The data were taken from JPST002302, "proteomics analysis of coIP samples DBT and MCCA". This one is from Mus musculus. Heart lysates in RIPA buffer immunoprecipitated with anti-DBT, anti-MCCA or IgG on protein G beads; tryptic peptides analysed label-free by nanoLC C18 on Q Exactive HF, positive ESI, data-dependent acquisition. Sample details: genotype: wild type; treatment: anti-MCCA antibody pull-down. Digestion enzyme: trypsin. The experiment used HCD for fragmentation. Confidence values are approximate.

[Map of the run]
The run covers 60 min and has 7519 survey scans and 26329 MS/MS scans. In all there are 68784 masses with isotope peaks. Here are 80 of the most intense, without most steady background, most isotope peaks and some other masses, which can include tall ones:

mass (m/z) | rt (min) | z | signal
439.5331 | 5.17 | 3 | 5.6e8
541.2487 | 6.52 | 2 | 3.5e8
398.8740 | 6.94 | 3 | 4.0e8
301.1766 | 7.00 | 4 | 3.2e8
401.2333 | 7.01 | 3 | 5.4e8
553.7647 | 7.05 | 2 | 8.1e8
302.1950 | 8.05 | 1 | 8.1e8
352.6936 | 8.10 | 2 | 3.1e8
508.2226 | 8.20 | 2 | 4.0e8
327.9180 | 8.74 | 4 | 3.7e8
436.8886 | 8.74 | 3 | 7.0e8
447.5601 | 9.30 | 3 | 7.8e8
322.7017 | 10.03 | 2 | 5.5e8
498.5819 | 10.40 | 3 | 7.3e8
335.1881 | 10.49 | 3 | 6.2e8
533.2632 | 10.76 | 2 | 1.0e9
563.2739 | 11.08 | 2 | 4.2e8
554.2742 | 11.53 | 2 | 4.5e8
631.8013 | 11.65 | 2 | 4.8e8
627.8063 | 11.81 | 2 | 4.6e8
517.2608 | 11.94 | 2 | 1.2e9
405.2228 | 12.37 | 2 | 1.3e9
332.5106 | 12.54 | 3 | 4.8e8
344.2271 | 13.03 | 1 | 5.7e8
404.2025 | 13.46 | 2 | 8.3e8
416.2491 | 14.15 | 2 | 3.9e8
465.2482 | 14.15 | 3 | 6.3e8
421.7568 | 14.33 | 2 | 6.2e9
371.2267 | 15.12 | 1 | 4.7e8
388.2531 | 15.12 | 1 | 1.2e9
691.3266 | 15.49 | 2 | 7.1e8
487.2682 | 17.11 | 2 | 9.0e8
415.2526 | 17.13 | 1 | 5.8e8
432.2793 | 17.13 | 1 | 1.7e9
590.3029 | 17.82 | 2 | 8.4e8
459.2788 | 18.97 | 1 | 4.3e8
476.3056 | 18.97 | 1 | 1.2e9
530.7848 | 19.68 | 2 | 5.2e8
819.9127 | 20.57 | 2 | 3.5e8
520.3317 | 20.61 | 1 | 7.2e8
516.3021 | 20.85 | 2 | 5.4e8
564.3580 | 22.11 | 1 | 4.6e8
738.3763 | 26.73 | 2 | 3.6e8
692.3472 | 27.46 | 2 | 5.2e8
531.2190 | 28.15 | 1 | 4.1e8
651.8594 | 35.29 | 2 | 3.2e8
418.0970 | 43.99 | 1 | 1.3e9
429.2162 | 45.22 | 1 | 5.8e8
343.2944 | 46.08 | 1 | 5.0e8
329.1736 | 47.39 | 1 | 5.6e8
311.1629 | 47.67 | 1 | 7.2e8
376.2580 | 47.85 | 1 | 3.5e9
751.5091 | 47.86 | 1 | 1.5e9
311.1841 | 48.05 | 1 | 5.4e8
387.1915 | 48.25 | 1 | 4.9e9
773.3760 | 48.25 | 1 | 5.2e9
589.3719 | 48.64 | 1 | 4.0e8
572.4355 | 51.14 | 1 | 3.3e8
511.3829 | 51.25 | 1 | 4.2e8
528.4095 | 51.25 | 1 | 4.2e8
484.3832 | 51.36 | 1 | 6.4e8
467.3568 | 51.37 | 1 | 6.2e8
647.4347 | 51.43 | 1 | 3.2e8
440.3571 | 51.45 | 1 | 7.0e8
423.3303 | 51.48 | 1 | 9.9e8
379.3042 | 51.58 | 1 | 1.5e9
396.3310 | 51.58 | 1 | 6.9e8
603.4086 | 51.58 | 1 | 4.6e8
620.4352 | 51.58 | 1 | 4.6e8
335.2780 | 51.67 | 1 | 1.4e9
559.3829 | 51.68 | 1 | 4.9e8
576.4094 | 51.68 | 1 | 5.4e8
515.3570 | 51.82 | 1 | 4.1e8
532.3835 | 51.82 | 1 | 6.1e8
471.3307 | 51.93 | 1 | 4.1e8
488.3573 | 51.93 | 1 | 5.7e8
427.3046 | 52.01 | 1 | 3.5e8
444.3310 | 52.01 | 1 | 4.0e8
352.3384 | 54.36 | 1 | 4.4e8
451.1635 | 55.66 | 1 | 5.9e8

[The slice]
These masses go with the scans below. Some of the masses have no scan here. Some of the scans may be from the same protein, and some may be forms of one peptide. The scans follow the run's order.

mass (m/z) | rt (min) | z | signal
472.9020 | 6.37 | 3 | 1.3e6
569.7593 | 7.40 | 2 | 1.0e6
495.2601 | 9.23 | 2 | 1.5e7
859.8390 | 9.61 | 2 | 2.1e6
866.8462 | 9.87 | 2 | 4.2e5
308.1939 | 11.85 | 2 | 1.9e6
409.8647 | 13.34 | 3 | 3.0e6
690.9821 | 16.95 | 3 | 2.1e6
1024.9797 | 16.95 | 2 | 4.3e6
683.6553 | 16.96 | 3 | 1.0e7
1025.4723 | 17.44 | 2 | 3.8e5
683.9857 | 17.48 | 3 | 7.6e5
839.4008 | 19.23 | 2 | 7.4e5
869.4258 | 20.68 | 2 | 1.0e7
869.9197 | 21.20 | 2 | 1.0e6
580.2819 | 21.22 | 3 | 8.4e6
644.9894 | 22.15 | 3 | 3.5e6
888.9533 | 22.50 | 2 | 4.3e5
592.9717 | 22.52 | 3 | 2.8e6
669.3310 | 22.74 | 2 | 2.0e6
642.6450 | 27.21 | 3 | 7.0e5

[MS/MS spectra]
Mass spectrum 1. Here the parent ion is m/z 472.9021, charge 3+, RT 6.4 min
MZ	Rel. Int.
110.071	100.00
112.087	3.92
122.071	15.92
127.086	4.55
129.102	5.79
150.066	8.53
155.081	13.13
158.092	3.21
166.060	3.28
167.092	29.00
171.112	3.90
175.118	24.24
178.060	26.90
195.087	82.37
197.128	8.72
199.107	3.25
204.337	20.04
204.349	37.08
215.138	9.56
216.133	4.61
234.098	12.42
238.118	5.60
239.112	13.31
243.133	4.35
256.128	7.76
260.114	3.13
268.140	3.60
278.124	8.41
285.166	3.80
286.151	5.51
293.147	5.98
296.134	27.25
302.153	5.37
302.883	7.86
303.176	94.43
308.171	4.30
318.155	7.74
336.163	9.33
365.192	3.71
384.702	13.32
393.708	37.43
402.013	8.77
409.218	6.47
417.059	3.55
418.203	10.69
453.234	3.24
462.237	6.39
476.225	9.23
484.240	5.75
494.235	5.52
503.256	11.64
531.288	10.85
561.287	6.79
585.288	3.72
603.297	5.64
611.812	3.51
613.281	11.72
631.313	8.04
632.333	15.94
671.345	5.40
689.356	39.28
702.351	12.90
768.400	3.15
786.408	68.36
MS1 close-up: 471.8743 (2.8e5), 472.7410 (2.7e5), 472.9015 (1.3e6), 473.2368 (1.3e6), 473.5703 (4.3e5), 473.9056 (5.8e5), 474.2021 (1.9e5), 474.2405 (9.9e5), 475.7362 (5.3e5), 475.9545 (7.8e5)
First choice: GHTPTHPGTLN(deam)QR, probability 99%
Protein: Basement membrane-specific heparan sulfate proteoglycan core protein (Hspg2, Q05793)
Assigned peaks: y1 = 175.12, y2 = 303.18, y3 = 418.20, y4 = 531.29, y5 = 632.33, y6 = 689.36, y7 = 786.41, y7^2 = 393.71, y8^2 = 462.24, y10^2 = 561.29, y11^2 = 611.81, b2 = 195.09, b3 = 296.13, b5 = 494.24, y1-NH3 = 158.09, y2-H2O = 285.17, y2-NH3 = 286.15, y6-H2O = 671.35, y7-H2O = 768.40, y7-H2O^2 = 384.70, y8-H2O^2 = 453.23, y11-NH3^2 = 603.30, b3-H2O = 278.12, b5-H2O = 476.23, b6-H2O = 613.28, a2 = 167.09, a3 = 268.14, int. PG-CO = 127.09, int. PG = 155.08, int. TP-CO = 171.11, int. TL-H2O = 197.13, int. TP = 199.11, int. TL = 215.14, int. PGT-H2O = 238.12, int. HT = 239.11, int. PGT = 256.13, int. HTP-H2O = 318.16, int. HTP = 336.16, int. PGTLN(deam) = 484.24, immonium H = 110.07, immonium R-NH3 = 112.09

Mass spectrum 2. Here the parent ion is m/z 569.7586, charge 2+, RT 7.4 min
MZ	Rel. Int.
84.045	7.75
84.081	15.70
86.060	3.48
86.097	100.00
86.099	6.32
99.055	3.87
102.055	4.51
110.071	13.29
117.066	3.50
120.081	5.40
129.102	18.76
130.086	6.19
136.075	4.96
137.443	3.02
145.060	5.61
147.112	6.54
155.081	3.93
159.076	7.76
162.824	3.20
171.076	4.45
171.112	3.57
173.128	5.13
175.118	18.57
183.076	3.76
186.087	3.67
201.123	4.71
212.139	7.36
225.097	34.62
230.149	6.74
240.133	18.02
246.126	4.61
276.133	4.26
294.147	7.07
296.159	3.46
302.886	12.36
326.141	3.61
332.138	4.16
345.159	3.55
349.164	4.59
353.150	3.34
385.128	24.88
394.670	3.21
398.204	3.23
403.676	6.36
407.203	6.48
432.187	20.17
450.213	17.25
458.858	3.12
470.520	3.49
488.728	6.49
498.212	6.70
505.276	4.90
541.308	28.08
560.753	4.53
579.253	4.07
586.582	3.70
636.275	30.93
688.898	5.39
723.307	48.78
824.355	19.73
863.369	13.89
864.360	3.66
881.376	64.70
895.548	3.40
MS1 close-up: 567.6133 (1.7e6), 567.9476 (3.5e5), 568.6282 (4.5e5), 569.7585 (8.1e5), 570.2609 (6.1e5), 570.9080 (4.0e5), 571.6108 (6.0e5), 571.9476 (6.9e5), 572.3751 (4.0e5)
First choice: GSLGTSGETC(pam)R, probability 90%
Protein: Basement membrane-specific heparan sulfate proteoglycan core protein (Hspg2, Q05793)
Assigned peaks: y1 = 175.12, y2 = 349.16, y3 = 450.21, y4 = 579.25, y5 = 636.28, y6 = 723.31, y7 = 824.36, y8 = 881.38, b2 = 145.06, y2-NH3 = 332.14, y6-H2O^2 = 353.15, y7-H2O^2 = 403.68, y8-H2O = 863.37, y8-H2O^2 = 432.19, y9-H2O^2 = 488.73, b3-H2O = 240.13, b5-H2O = 398.20, a2 = 117.07, a3 = 230.15, precursor-H2O^2 = 560.75, int. GT = 159.08, int. LG = 171.11, int. SL-CO = 173.13, int. SL = 201.12, immonium E-H2O = 84.05, immonium L/I = 86.10, immonium E = 102.06

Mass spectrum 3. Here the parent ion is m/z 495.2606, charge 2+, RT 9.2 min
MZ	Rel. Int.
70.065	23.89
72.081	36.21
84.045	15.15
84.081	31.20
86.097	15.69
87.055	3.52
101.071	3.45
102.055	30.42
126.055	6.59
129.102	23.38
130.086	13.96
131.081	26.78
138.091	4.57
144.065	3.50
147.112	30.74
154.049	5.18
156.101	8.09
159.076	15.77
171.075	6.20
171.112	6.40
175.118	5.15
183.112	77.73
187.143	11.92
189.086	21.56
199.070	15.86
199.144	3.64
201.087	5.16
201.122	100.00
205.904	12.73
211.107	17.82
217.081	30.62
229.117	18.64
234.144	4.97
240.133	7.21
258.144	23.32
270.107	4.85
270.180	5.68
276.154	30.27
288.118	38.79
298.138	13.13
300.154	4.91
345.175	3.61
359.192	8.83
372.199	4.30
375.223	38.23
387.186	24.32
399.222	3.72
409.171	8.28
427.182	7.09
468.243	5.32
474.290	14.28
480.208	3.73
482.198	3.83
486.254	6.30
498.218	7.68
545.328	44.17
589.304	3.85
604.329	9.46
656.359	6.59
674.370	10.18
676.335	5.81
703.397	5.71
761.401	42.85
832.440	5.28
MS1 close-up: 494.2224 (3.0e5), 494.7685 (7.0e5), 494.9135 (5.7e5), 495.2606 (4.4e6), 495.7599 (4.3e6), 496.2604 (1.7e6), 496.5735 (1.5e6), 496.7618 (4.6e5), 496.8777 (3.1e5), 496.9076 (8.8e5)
First choice: EVSEAVVEK, probability 99%
Protein: Basement membrane-specific heparan sulfate proteoglycan core protein (Hspg2, Q05793)
Assigned peaks: y1 = 147.11, y2 = 276.15, y3 = 375.22, y4 = 474.29, y5 = 545.33, y6 = 674.37, y7 = 761.40, b2 = 229.12, y1-H2O = 129.10, y1-NH3 = 130.09, y2-H2O = 258.14, y6-H2O = 656.36, y7-H2O^2 = 372.20, b2-H2O = 211.11, b3-H2O = 298.14, b4-H2O = 427.18, b5-H2O = 498.22, a1 = 102.06, a2 = 201.12, precursor-H2O^2 = 486.25, int. AV = 171.11, int. SE-CO = 189.09, int. SE-H2O = 199.07, int. VV = 199.14, int. EA = 201.09, int. SE = 217.08, int. AVV = 270.18, int. EAV = 300.15, int. EAVV = 399.22, immonium V = 72.08, immonium E-H2O = 84.05, immonium K-NH3 = 84.08
Likely also present: SAEVELQSK (2+), giving b2 = 159.08, y2 = 234.14, b3 = 288.12, b4 = 387.19, y5 = 604.33, y6 = 703.40, y7 = 832.44

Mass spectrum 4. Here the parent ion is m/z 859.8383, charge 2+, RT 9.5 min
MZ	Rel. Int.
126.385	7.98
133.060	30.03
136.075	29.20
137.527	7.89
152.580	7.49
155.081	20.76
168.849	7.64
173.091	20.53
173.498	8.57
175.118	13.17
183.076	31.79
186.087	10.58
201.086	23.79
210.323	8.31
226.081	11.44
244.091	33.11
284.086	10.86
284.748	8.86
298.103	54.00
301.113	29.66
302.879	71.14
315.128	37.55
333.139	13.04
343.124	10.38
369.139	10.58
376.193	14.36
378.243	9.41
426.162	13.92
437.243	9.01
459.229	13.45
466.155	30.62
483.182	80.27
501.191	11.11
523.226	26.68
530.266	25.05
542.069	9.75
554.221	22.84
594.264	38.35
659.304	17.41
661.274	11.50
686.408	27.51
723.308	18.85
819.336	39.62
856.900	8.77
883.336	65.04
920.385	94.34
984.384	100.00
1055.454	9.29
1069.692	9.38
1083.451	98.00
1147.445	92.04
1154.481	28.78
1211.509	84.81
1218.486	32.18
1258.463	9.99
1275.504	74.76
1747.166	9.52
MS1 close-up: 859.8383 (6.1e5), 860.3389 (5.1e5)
First choice: EADQGAYTC(cam)EAM(ox)NSR, probability 99%
Protein: Basement membrane-specific heparan sulfate proteoglycan core protein (Hspg2, Q05793)
Assigned peaks: y1 = 175.12, y3 = 376.19, y4 = 523.23, y5 = 594.26, y6 = 723.31, y7 = 883.34, y8 = 984.38, y9 = 1147.45, y10 = 1218.49, y11 = 1275.50, b2 = 201.09, b5 = 501.19, y4-CH4SO = 459.23, y5-CH4SO = 530.27, y6-CH4SO = 659.30, y7-CH4SO = 819.34, y8-CH4SO = 920.39, y9-CH4SO = 1083.45, y10-CH4SO = 1154.48, y11-CH4SO = 1211.51, b2-H2O = 183.08, b3-H2O = 298.10, b4-H2O = 426.16, b5-H2O = 483.18, b6-H2O = 554.22, a2 = 173.09, int. QG = 186.09, int. DQ = 244.09, int. DQG = 301.11, int. ADQ = 315.13, immonium Y = 136.08

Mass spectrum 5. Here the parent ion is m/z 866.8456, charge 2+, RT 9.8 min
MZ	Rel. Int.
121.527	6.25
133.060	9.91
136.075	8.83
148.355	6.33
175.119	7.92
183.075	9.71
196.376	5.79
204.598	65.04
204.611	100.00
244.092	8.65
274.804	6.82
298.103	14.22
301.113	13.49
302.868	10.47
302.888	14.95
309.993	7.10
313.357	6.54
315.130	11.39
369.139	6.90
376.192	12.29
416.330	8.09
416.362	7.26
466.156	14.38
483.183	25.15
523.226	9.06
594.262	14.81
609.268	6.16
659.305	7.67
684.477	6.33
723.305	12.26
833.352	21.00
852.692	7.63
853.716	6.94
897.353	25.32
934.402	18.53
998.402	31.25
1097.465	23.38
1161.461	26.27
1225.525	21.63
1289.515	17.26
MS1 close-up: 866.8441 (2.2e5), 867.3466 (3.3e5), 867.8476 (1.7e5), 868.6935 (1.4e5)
Relative to scan 4, the neutral mass is about 14.01 Da heavier. The peaks in common include scan 4's y1, y3, y4, y5 and y6. Shifted by that mass: that scan's y7 to 897.35, y8 to 998.40, y9 to 1161.46, y11 to 1289.52.
First choice: EADQGAYTC(pam)EAM(ox)NSR, probability 90%
Protein: Basement membrane-specific heparan sulfate proteoglycan core protein (Hspg2, Q05793)
Assigned peaks: y1 = 175.12, y3 = 376.19, y4 = 523.23, y5 = 594.26, y6 = 723.31, y7 = 897.35, y8 = 998.40, y9 = 1161.46, y11 = 1289.52, y6-CH4SO = 659.31, y7-CH4SO = 833.35, y8-CH4SO = 934.40, y9-CH4SO = 1097.47, y11-CH4SO = 1225.53, b2-H2O = 183.08, b3-H2O = 298.10, b5-H2O = 483.18, int. DQG = 301.11, int. ADQ = 315.13, immonium Y = 136.08

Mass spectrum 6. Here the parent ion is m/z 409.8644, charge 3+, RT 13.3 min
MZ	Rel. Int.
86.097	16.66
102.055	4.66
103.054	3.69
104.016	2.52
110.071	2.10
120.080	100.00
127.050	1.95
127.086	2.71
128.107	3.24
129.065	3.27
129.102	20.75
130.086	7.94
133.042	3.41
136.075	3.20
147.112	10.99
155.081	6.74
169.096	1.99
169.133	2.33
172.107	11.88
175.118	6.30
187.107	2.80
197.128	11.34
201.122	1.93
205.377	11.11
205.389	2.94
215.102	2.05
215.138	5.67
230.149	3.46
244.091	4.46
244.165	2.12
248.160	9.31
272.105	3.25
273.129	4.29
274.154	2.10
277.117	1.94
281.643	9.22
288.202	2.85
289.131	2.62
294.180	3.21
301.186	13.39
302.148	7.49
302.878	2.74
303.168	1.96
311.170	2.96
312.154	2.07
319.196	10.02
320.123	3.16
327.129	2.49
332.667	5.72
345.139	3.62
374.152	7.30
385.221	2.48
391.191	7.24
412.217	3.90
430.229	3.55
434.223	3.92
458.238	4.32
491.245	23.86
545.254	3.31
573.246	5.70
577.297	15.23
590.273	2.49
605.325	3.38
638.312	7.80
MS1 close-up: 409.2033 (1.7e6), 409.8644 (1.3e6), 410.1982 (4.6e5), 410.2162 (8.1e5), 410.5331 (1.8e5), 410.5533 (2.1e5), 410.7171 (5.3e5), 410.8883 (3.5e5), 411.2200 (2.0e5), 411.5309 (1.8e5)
First choice: C(cam)KPGFFGDATK, probability 99%
Protein: Basement membrane-specific heparan sulfate proteoglycan core protein (Hspg2, Q05793)
Assigned peaks: y1 = 147.11, y2 = 248.16, y3 = 319.20, y4 = 434.22, y5 = 491.25, y6 = 638.31, b2 = 289.13, b5 = 590.27, y1-H2O = 129.10, y1-NH3 = 130.09, y2-H2O = 230.15, y3-H2O = 301.19, b2-NH3 = 272.11, b5-NH3 = 573.25, a1 = 133.04, int. PG-CO = 127.09, int. PG = 155.08, int. GDA = 244.09, int. PGF = 302.15, int. FGD = 320.12, int. GDAT = 345.14, immonium F = 120.08

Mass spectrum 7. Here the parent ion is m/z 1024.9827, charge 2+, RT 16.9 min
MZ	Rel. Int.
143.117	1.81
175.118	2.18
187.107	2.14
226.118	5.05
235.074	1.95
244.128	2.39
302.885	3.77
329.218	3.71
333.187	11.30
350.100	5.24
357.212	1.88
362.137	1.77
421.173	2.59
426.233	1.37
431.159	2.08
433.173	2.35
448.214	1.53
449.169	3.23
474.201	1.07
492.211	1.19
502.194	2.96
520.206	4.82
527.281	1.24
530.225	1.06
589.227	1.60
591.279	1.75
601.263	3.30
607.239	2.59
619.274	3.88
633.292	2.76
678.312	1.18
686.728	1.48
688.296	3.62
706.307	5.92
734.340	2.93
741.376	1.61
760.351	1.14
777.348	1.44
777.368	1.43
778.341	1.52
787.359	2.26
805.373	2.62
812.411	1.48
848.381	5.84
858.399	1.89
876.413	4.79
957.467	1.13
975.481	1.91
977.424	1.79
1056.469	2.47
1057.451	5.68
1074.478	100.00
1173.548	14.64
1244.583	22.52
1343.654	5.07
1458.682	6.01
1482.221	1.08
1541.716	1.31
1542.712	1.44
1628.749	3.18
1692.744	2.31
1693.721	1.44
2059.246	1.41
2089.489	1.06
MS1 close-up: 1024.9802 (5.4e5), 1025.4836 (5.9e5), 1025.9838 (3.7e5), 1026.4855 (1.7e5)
First choice: VSGISM(ox)DVAVPENTGQDSAR, probability 99%
Protein: a variant or close relative of Basement membrane-specific heparan sulfate proteoglycan core protein (Hspg2, Q05793)
Assigned peaks: y1 = 175.12, y3 = 333.19, y4 = 448.21, y6 = 633.29, y7 = 734.34, y8 = 848.38, y9 = 977.42, y10 = 1074.48, y11 = 1173.55, y12 = 1244.58, y13 = 1343.65, y14 = 1458.68, y16 = 1692.74, b2 = 187.11, b3 = 244.13, b4 = 357.21, b6 = 591.28, b7 = 706.31, b8 = 805.37, b9 = 876.41, b10 = 975.48, y10-H2O = 1056.47, y10-NH3 = 1057.45, y15-CH4SO = 1541.72, y16-CH4SO = 1628.75, b3-H2O = 226.12, b5-H2O = 426.23, b6-CH4SO = 527.28, b7-H2O = 688.30, b8-CH4SO = 741.38, b8-H2O = 787.36, b9-CH4SO = 812.41, b9-H2O = 858.40, b10-H2O = 957.47, a4 = 329.22, a7 = 678.31, int. SM(ox) = 235.07, int. SM(ox)D = 350.10, int. M(ox)DV = 362.14, int. M(ox)DVA = 433.17, int. SM(ox)DV = 449.17, y15-CH4SO 13C = 1542.71

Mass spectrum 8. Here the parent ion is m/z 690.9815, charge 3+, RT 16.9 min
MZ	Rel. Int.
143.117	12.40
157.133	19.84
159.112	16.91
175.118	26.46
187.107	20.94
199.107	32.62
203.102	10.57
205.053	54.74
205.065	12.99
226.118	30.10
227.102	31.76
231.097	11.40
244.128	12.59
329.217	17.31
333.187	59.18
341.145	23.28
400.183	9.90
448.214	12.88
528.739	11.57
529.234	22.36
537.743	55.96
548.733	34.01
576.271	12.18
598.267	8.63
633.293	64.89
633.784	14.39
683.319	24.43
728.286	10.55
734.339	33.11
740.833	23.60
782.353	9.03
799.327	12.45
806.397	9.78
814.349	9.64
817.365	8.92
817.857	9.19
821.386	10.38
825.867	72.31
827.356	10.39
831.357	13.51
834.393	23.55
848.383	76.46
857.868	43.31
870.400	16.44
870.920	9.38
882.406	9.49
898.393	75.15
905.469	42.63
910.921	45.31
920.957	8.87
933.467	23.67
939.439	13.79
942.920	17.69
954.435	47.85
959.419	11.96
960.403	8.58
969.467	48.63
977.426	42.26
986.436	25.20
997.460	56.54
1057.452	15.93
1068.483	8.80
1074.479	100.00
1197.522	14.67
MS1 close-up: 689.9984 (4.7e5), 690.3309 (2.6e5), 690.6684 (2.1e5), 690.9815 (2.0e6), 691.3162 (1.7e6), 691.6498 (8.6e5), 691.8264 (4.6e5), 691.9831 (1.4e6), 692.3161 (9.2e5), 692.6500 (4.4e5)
Compared with scan 7, the neutral mass is about 21.97 Da heavier. Recurring here: scan 7's y1, y3, y4, y6, y7, y8, y9 and y10. Moved by the same mass: scan 7's b7 to 728.29, b8 to 827.36, b9 to 898.39, b10 to 997.46.
First choice: VSGISM(ox)DVAVPENTGQDSAR, carrying a sodium ion in place of a proton (+21.982 Da) at an undetermined site, probability 90%
Protein: a variant or close relative of Basement membrane-specific heparan sulfate proteoglycan core protein (Hspg2, Q05793)
Assigned peaks: y1 = 175.12, y3 = 333.19, y4 = 448.21, y5 = 576.27, y6 = 633.29, y7 = 734.34, y8 = 848.38, y9 = 977.43, y10 = 1074.48, y10^2 = 537.74, y14^2 = 740.83, y15^2 = 814.35, y16^2 = 857.87, y18^2 = 942.92, y19^2 = 986.44, b2 = 187.11, b3 = 244.13, b7 = 728.29, b8 = 827.36, b9 = 898.39, b10 = 997.46, y8-NH3 = 831.36, y9-H2O = 959.42, y9-NH3 = 960.40, y10-NH3 = 1057.45, y10-H2O^2 = 528.74, y10-NH3^2 = 529.23, y15-CH4SO^2 = 782.35, y16-CH4SO^2 = 825.87, y18-CH4SO^2 = 910.92, y19-CH4SO^2 = 954.44, b3-H2O = 226.12, b9-CH4SO = 834.39, b10-CH4SO = 933.47, a2 = 159.11, a9 = 870.40, a10 = 969.47, int. PE-CO = 199.11, int. PE = 227.10, int. PEN = 341.15

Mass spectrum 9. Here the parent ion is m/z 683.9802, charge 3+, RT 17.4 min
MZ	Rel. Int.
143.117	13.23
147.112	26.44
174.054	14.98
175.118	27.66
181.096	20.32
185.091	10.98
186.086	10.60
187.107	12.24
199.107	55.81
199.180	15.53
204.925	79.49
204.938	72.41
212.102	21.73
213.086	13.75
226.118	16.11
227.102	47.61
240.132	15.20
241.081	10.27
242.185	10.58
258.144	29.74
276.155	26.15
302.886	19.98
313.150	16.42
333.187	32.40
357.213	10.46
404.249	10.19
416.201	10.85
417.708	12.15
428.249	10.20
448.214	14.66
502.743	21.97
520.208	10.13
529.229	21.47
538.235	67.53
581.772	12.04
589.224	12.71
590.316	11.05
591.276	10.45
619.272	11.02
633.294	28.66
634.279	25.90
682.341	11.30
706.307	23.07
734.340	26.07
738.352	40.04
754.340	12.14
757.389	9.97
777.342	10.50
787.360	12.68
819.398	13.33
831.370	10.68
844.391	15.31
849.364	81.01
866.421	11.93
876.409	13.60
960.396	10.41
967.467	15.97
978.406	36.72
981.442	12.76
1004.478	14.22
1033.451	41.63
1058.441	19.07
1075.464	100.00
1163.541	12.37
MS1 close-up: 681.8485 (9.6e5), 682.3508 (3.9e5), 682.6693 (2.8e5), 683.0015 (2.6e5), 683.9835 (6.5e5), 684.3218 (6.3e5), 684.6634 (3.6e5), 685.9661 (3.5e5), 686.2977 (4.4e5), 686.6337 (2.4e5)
Against scan 7, this peptide measures about 0.97 Da heavier. Shared peaks include that scan's b6, b7, b9, y1, y3, y4, y6 and y7. Shifted by that mass: that scan's y8 to 849.36, y9 to 978.41, y10 to 1075.46.
First choice: VSGISM(ox)DVAVPEN(deam)TGQDSAR, probability 98%
Protein: a variant or close relative of Basement membrane-specific heparan sulfate proteoglycan core protein (Hspg2, Q05793)
Assigned peaks: y1 = 175.12, y3 = 333.19, y4 = 448.21, y6 = 633.29, y7 = 734.34, y8 = 849.36, y9 = 978.41, y10 = 1075.46, y10^2 = 538.24, b2 = 187.11, b4 = 357.21, b6 = 591.28, b7 = 706.31, b9 = 876.41, y9-H2O = 960.40, y10-NH3 = 1058.44, y10-H2O^2 = 529.23, b3-H2O = 226.12, b8-H2O = 787.36, int. SGI-H2O = 240.13, int. SGI = 258.14

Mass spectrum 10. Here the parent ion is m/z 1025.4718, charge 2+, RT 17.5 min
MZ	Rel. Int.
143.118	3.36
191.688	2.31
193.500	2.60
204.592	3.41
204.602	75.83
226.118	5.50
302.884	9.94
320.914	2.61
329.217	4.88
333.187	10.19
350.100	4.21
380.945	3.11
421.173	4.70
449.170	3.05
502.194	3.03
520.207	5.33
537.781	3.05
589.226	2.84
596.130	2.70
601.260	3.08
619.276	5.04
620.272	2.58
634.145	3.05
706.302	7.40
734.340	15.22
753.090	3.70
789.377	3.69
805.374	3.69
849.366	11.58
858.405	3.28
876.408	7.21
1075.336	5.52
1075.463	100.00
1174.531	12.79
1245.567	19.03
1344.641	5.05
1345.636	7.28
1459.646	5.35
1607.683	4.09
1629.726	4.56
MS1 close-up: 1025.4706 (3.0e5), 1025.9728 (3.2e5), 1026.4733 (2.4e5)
The same neutral mass as scan 9, at another charge and at about the same time. The peaks in common include scan 9's b7, b9, y3, y7, y8 and y10.
First choice: VSGISM(ox)DVAVPEN(deam)TGQDSAR, probability 90%
Protein: a variant or close relative of Basement membrane-specific heparan sulfate proteoglycan core protein (Hspg2, Q05793)
Assigned peaks: y3 = 333.19, y7 = 734.34, y8 = 849.37, y10 = 1075.46, y11 = 1174.53, y12 = 1245.57, y13 = 1344.64, y14 = 1459.65, b7 = 706.30, b8 = 805.37, b9 = 876.41, y16-CH4SO = 1629.73, b3-H2O = 226.12, b9-H2O = 858.41, int. SM(ox)D = 350.10, int. SM(ox)DV = 449.17, y13 13C = 1345.64

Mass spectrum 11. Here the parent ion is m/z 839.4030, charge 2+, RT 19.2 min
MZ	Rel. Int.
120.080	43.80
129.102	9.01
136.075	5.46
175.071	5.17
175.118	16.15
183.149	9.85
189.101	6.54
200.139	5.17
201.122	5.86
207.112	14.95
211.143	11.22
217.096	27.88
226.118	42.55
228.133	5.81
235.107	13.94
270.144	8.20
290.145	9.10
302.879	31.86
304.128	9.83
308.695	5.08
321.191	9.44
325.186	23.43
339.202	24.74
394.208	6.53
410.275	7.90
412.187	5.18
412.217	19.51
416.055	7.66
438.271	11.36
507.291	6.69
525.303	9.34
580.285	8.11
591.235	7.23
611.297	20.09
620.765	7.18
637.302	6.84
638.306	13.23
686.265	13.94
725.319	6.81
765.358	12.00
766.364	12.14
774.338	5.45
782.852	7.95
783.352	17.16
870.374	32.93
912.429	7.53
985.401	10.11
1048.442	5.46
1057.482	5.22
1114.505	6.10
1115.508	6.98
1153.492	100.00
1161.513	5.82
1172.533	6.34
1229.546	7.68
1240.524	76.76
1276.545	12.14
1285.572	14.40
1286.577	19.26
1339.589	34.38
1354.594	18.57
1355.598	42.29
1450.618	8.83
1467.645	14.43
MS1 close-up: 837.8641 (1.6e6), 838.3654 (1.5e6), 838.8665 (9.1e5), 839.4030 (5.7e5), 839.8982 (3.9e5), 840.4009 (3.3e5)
First choice: LPQVSPADSGDYVC(pam)R, probability 40%
Protein: a variant or close relative of Basement membrane-specific heparan sulfate proteoglycan core protein (Hspg2, Q05793), if the peptide is right
Assigned peaks: y1 = 175.12, y4 = 611.30, y7 = 870.37, y8 = 985.40, y10 = 1153.49, y11 = 1240.52, y11^2 = 620.77, y12 = 1339.59, y13 = 1467.65, y14^2 = 782.85, b2 = 211.14, b3 = 339.20, b4 = 438.27, b5 = 525.30, y13-NH3 = 1450.62, y13-H2O^2 = 725.32, y14-NH3^2 = 774.34, b3-H2O = 321.19, b5-H2O = 507.29, a2 = 183.15, a4 = 410.28, int. QV-CO = 200.14, int. PQ = 226.12, int. QV = 228.13, int. PQV = 325.19, int. PQVS = 412.22, immonium Y = 136.08

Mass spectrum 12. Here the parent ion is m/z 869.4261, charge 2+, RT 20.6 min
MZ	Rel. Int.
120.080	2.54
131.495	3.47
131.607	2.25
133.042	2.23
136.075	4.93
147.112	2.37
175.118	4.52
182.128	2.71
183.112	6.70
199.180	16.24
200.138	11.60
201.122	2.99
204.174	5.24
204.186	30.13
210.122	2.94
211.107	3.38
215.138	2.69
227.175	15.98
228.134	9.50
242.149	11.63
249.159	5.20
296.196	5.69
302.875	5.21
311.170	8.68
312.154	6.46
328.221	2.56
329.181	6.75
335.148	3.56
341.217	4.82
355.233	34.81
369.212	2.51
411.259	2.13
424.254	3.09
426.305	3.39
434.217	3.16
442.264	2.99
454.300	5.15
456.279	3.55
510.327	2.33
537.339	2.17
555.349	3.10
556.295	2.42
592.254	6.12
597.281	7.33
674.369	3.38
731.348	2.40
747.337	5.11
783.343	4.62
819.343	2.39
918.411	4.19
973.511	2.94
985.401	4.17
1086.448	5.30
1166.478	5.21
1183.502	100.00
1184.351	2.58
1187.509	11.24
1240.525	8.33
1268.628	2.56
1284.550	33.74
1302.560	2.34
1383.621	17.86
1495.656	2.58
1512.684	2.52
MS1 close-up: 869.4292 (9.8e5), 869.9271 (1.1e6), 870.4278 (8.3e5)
First choice: LLQVTPTDSGEYVC(cam)R, probability 99%
Protein: a variant or close relative of Basement membrane-specific heparan sulfate proteoglycan core protein (Hspg2, Q05793)
Assigned peaks: y1 = 175.12, y2 = 335.15, y3 = 434.22, y4 = 597.28, y6 = 783.34, y8 = 985.40, y9 = 1086.45, y10 = 1183.50, y10^2 = 592.25, y11 = 1284.55, y12 = 1383.62, b2 = 227.18, b3 = 355.23, b4 = 454.30, b5 = 555.35, y10-NH3 = 1166.48, y13-H2O^2 = 747.34, b5-H2O = 537.34, a2 = 199.18, a4 = 426.31, int. VT-H2O = 183.11, int. QV-CO = 200.14, int. VT = 201.12, int. QV = 228.13, int. LQ = 242.15, int. QVT-H2O = 311.17, int. QVT = 329.18, int. LQV = 341.22, int. LQVT = 442.26, immonium C(cam) = 133.04, immonium Y = 136.08

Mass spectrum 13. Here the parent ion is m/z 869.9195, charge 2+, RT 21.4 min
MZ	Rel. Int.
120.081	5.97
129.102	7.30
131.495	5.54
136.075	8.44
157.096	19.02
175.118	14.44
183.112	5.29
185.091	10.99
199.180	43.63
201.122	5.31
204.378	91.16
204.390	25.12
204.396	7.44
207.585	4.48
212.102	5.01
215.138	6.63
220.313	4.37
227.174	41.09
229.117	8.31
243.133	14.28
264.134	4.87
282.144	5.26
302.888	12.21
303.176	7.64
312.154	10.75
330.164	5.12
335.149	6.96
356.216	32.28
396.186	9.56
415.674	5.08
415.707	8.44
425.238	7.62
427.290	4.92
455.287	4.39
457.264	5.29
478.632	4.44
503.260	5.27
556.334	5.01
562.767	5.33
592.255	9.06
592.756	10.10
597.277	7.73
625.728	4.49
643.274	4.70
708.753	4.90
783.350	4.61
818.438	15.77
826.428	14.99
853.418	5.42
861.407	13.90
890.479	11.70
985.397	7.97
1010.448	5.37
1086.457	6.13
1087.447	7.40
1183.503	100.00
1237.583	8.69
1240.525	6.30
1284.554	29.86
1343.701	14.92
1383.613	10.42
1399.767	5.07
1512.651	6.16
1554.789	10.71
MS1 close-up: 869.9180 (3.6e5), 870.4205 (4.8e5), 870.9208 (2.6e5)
Compared with scan 12, this peptide measures about 0.99 Da heavier. Recurring here: scan 12's y4, y6, y8, y9, y10, y10^2, y11 and y12. Shifted by that mass: that scan's b3 to 356.22, b4 to 455.29, b5 to 556.33.
First choice: LLQ(deam)VTPTDSGEYVC(cam)R, probability 99%
Protein: a variant or close relative of Basement membrane-specific heparan sulfate proteoglycan core protein (Hspg2, Q05793)
Assigned peaks: y1 = 175.12, y2 = 335.15, y4 = 597.28, y6 = 783.35, y8 = 985.40, y9 = 1086.46, y10 = 1183.50, y10^2 = 592.26, y11 = 1284.55, y12 = 1383.61, y13 = 1512.65, b2 = 227.17, b3 = 356.22, b4 = 455.29, b5 = 556.33, a2 = 199.18, a4 = 427.29, precursor-NH3^2 = 861.41, int. VT-H2O = 183.11, int. VT = 201.12, int. LQ(deam)-CO = 215.14, int. Q(deam)V = 229.12, int. LQ(deam) = 243.13, int. Q(deam)VT-H2O = 312.15, int. Q(deam)VT = 330.16, immonium Y = 136.08, y10^2 13C = 592.76

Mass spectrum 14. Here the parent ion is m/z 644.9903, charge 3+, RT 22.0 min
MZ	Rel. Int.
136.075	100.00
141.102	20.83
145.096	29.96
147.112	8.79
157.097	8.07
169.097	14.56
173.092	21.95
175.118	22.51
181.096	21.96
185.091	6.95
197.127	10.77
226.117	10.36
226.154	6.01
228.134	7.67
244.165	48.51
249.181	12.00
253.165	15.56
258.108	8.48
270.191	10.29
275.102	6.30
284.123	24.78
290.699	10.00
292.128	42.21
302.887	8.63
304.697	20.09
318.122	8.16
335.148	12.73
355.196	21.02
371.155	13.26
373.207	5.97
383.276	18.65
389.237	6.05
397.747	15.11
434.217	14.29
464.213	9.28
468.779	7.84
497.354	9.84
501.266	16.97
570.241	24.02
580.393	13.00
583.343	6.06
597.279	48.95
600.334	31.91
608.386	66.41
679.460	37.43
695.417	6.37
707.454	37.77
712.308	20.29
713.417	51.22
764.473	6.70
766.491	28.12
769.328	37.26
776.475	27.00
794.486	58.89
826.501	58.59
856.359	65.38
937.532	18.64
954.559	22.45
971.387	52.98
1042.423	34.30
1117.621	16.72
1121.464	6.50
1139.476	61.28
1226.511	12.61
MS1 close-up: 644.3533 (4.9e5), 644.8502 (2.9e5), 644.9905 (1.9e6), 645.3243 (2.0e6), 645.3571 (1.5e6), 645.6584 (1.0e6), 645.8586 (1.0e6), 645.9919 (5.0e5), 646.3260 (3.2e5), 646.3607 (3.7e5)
First choice: LRLPQVSPADSGDYVC(cam)R, probability 99%
Protein: a variant or close relative of Basement membrane-specific heparan sulfate proteoglycan core protein (Hspg2, Q05793)
Assigned peaks: y1 = 175.12, y2 = 335.15, y3 = 434.22, y4 = 597.28, y5 = 712.31, y6 = 769.33, y7 = 856.36, y8 = 971.39, y9 = 1042.42, y10 = 1139.48, y10^2 = 570.24, y11 = 1226.51, b2 = 270.19, b3 = 383.28, b5 = 608.39, b5^2 = 304.70, b6 = 707.45, b7 = 794.49, b7^2 = 397.75, y2-NH3 = 318.12, y10-H2O = 1121.46, b2-NH3 = 253.17, b7-H2O = 776.48, b7-NH3^2 = 389.24, a5 = 580.39, a6 = 679.46, a7 = 766.49, int. PA-CO = 141.10, int. SP-CO = 157.10, int. PA = 169.10, int. SP = 185.09, int. PQ = 226.12, int. QV = 228.13, int. PAD = 284.12, int. VSPA = 355.20, int. SPAD = 371.16, immonium Y = 136.08

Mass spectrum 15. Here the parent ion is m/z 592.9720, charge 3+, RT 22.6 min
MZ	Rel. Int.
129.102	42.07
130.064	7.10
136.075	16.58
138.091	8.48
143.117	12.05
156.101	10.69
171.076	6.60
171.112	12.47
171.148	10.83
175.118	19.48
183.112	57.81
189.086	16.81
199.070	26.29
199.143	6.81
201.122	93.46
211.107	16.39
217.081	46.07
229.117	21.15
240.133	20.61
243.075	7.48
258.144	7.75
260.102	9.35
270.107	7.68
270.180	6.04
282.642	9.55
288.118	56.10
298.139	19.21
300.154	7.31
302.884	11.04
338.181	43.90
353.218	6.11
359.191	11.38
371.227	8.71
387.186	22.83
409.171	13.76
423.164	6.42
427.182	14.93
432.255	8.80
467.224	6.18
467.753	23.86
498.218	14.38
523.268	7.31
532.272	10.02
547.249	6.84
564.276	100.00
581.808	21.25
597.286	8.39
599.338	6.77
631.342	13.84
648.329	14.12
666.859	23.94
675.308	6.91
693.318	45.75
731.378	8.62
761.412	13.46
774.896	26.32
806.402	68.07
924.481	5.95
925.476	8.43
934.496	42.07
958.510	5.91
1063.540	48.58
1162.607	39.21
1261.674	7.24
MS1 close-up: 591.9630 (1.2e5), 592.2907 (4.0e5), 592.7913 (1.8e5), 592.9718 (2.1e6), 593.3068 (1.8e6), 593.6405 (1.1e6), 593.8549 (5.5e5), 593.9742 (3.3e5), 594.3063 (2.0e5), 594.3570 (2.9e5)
Relative to scan 3, this peptide measures about 787.39 Da heavier. The peaks in common include that scan's b2. Shifted by that mass: that scan's y1 to 934.50 (y7 here), y2 to 1063.54 (y8 here), y3 to 1162.61 (y9 here), y4 to 1261.67 (y10 here).
First choice: EVSEAVVEKLEPEYR, probability 99%
Protein: Basement membrane-specific heparan sulfate proteoglycan core protein (Hspg2, Q05793)
Assigned peaks: y1 = 175.12, y2 = 338.18, y3 = 467.22, y4 = 564.28, y4^2 = 282.64, y5 = 693.32, y6 = 806.40, y7 = 934.50, y7^2 = 467.75, y8 = 1063.54, y8^2 = 532.27, y9 = 1162.61, y9^2 = 581.81, y10 = 1261.67, y10^2 = 631.34, y11^2 = 666.86, y12^2 = 731.38, y13^2 = 774.90, b2 = 229.12, y4-NH3 = 547.25, y5-H2O = 675.31, y8-H2O^2 = 523.27, b2-H2O = 211.11, b3-H2O = 298.14, b4-H2O = 427.18, b5-H2O = 498.22, b6-H2O = 597.29, a2 = 201.12, int. AV-CO = 143.12, int. AV = 171.11, int. VV-CO = 171.15, int. SE-CO = 189.09, int. SE-H2O = 199.07, int. VV = 199.14, int. SE = 217.08, int. EK-H2O = 240.13, int. EK = 258.14, int. SEA-H2O = 270.11, int. AVV = 270.18, int. SEA = 288.12, int. EAV = 300.15, int. EKL-H2O = 353.22, int. EKL = 371.23, int. VSEA = 387.19, immonium Y = 136.08

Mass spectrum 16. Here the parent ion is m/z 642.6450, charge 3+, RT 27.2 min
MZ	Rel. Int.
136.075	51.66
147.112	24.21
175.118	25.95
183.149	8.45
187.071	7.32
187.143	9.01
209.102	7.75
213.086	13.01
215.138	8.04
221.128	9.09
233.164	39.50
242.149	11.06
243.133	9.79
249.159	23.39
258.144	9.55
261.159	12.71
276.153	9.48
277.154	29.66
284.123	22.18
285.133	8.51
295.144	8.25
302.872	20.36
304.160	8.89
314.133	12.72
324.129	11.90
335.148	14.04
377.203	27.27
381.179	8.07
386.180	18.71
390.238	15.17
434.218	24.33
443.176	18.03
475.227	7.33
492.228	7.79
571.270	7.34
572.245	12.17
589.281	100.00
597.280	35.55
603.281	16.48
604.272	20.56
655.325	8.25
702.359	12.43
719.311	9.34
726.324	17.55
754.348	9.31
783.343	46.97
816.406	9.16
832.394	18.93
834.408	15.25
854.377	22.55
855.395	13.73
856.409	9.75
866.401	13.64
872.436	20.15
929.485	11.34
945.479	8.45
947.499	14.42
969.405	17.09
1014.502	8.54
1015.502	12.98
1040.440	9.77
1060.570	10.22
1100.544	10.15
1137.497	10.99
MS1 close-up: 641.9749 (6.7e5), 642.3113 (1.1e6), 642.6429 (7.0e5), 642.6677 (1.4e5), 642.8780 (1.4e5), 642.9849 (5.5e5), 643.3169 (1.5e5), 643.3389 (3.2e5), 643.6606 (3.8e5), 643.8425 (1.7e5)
First choice: LYILQASPADAGEYVC(cam)R, probability 90%
Protein: a variant or close relative of Basement membrane-specific heparan sulfate proteoglycan core protein (Hspg2, Q05793)
Assigned peaks: y1 = 175.12, y2 = 335.15, y3 = 434.22, y4 = 597.28, y5 = 726.32, y6 = 783.34, y7 = 854.38, y8 = 969.41, y9 = 1040.44, y10 = 1137.50, b2 = 277.15, b3 = 390.24, a2 = 249.16, int. PAD = 284.12, immonium Y = 136.08

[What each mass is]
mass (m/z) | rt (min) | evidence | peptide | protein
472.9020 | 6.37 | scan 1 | GHTPTHPGTLN(deam)QR | Hspg2
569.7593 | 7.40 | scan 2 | GSLGTSGETC(pam)R | Hspg2
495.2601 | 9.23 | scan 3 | EVSEAVVEK | Hspg2
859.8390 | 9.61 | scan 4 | EADQGAYTC(cam)EAM(ox)NSR | Hspg2
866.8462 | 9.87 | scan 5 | EADQGAYTC(pam)EAM(ox)NSR | Hspg2
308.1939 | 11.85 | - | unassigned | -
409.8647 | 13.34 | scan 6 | C(cam)KPGFFGDATK | Hspg2
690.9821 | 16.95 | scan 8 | VSGISM(ox)DVAVPENTGQDSAR and a sodium ion in place of a proton (+21.982 Da), position not fixed by the fragments | a variant or close relative of Hspg2
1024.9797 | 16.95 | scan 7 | VSGISM(ox)DVAVPENTGQDSAR | a variant or close relative of Hspg2
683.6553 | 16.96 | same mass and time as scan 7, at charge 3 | VSGISM(ox)DVAVPENTGQDSAR | a variant or close relative of Hspg2
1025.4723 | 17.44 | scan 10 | VSGISM(ox)DVAVPEN(deam)TGQDSAR | a variant or close relative of Hspg2
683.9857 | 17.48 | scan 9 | VSGISM(ox)DVAVPEN(deam)TGQDSAR | a variant or close relative of Hspg2
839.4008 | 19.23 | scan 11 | LPQVSPADSGDYVC(pam)R (only a guess) | a variant or close relative of Hspg2, if the peptide is right
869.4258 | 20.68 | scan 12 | LLQVTPTDSGEYVC(cam)R | a variant or close relative of Hspg2
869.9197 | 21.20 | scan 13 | LLQ(deam)VTPTDSGEYVC(cam)R | a variant or close relative of Hspg2
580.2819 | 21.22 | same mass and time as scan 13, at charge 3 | LLQ(deam)VTPTDSGEYVC(cam)R | a variant or close relative of Hspg2
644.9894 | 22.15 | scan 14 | LRLPQVSPADSGDYVC(cam)R | a variant or close relative of Hspg2
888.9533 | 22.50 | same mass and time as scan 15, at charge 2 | EVSEAVVEKLEPEYR | Hspg2
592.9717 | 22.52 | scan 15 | EVSEAVVEKLEPEYR | Hspg2
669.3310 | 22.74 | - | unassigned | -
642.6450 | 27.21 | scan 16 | LYILQASPADAGEYVC(cam)R | a variant or close relative of Hspg2

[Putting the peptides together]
- Scans 1, 2, 3, 4, 5, 6, 7, 8, 9, 10, 12, 13, 14, 15 and 16: 10 peptides of Basement membrane-specific heparan sulfate proteoglycan core protein (Hspg2, Q05793) or of its close relatives. Scan 11 may belong here too.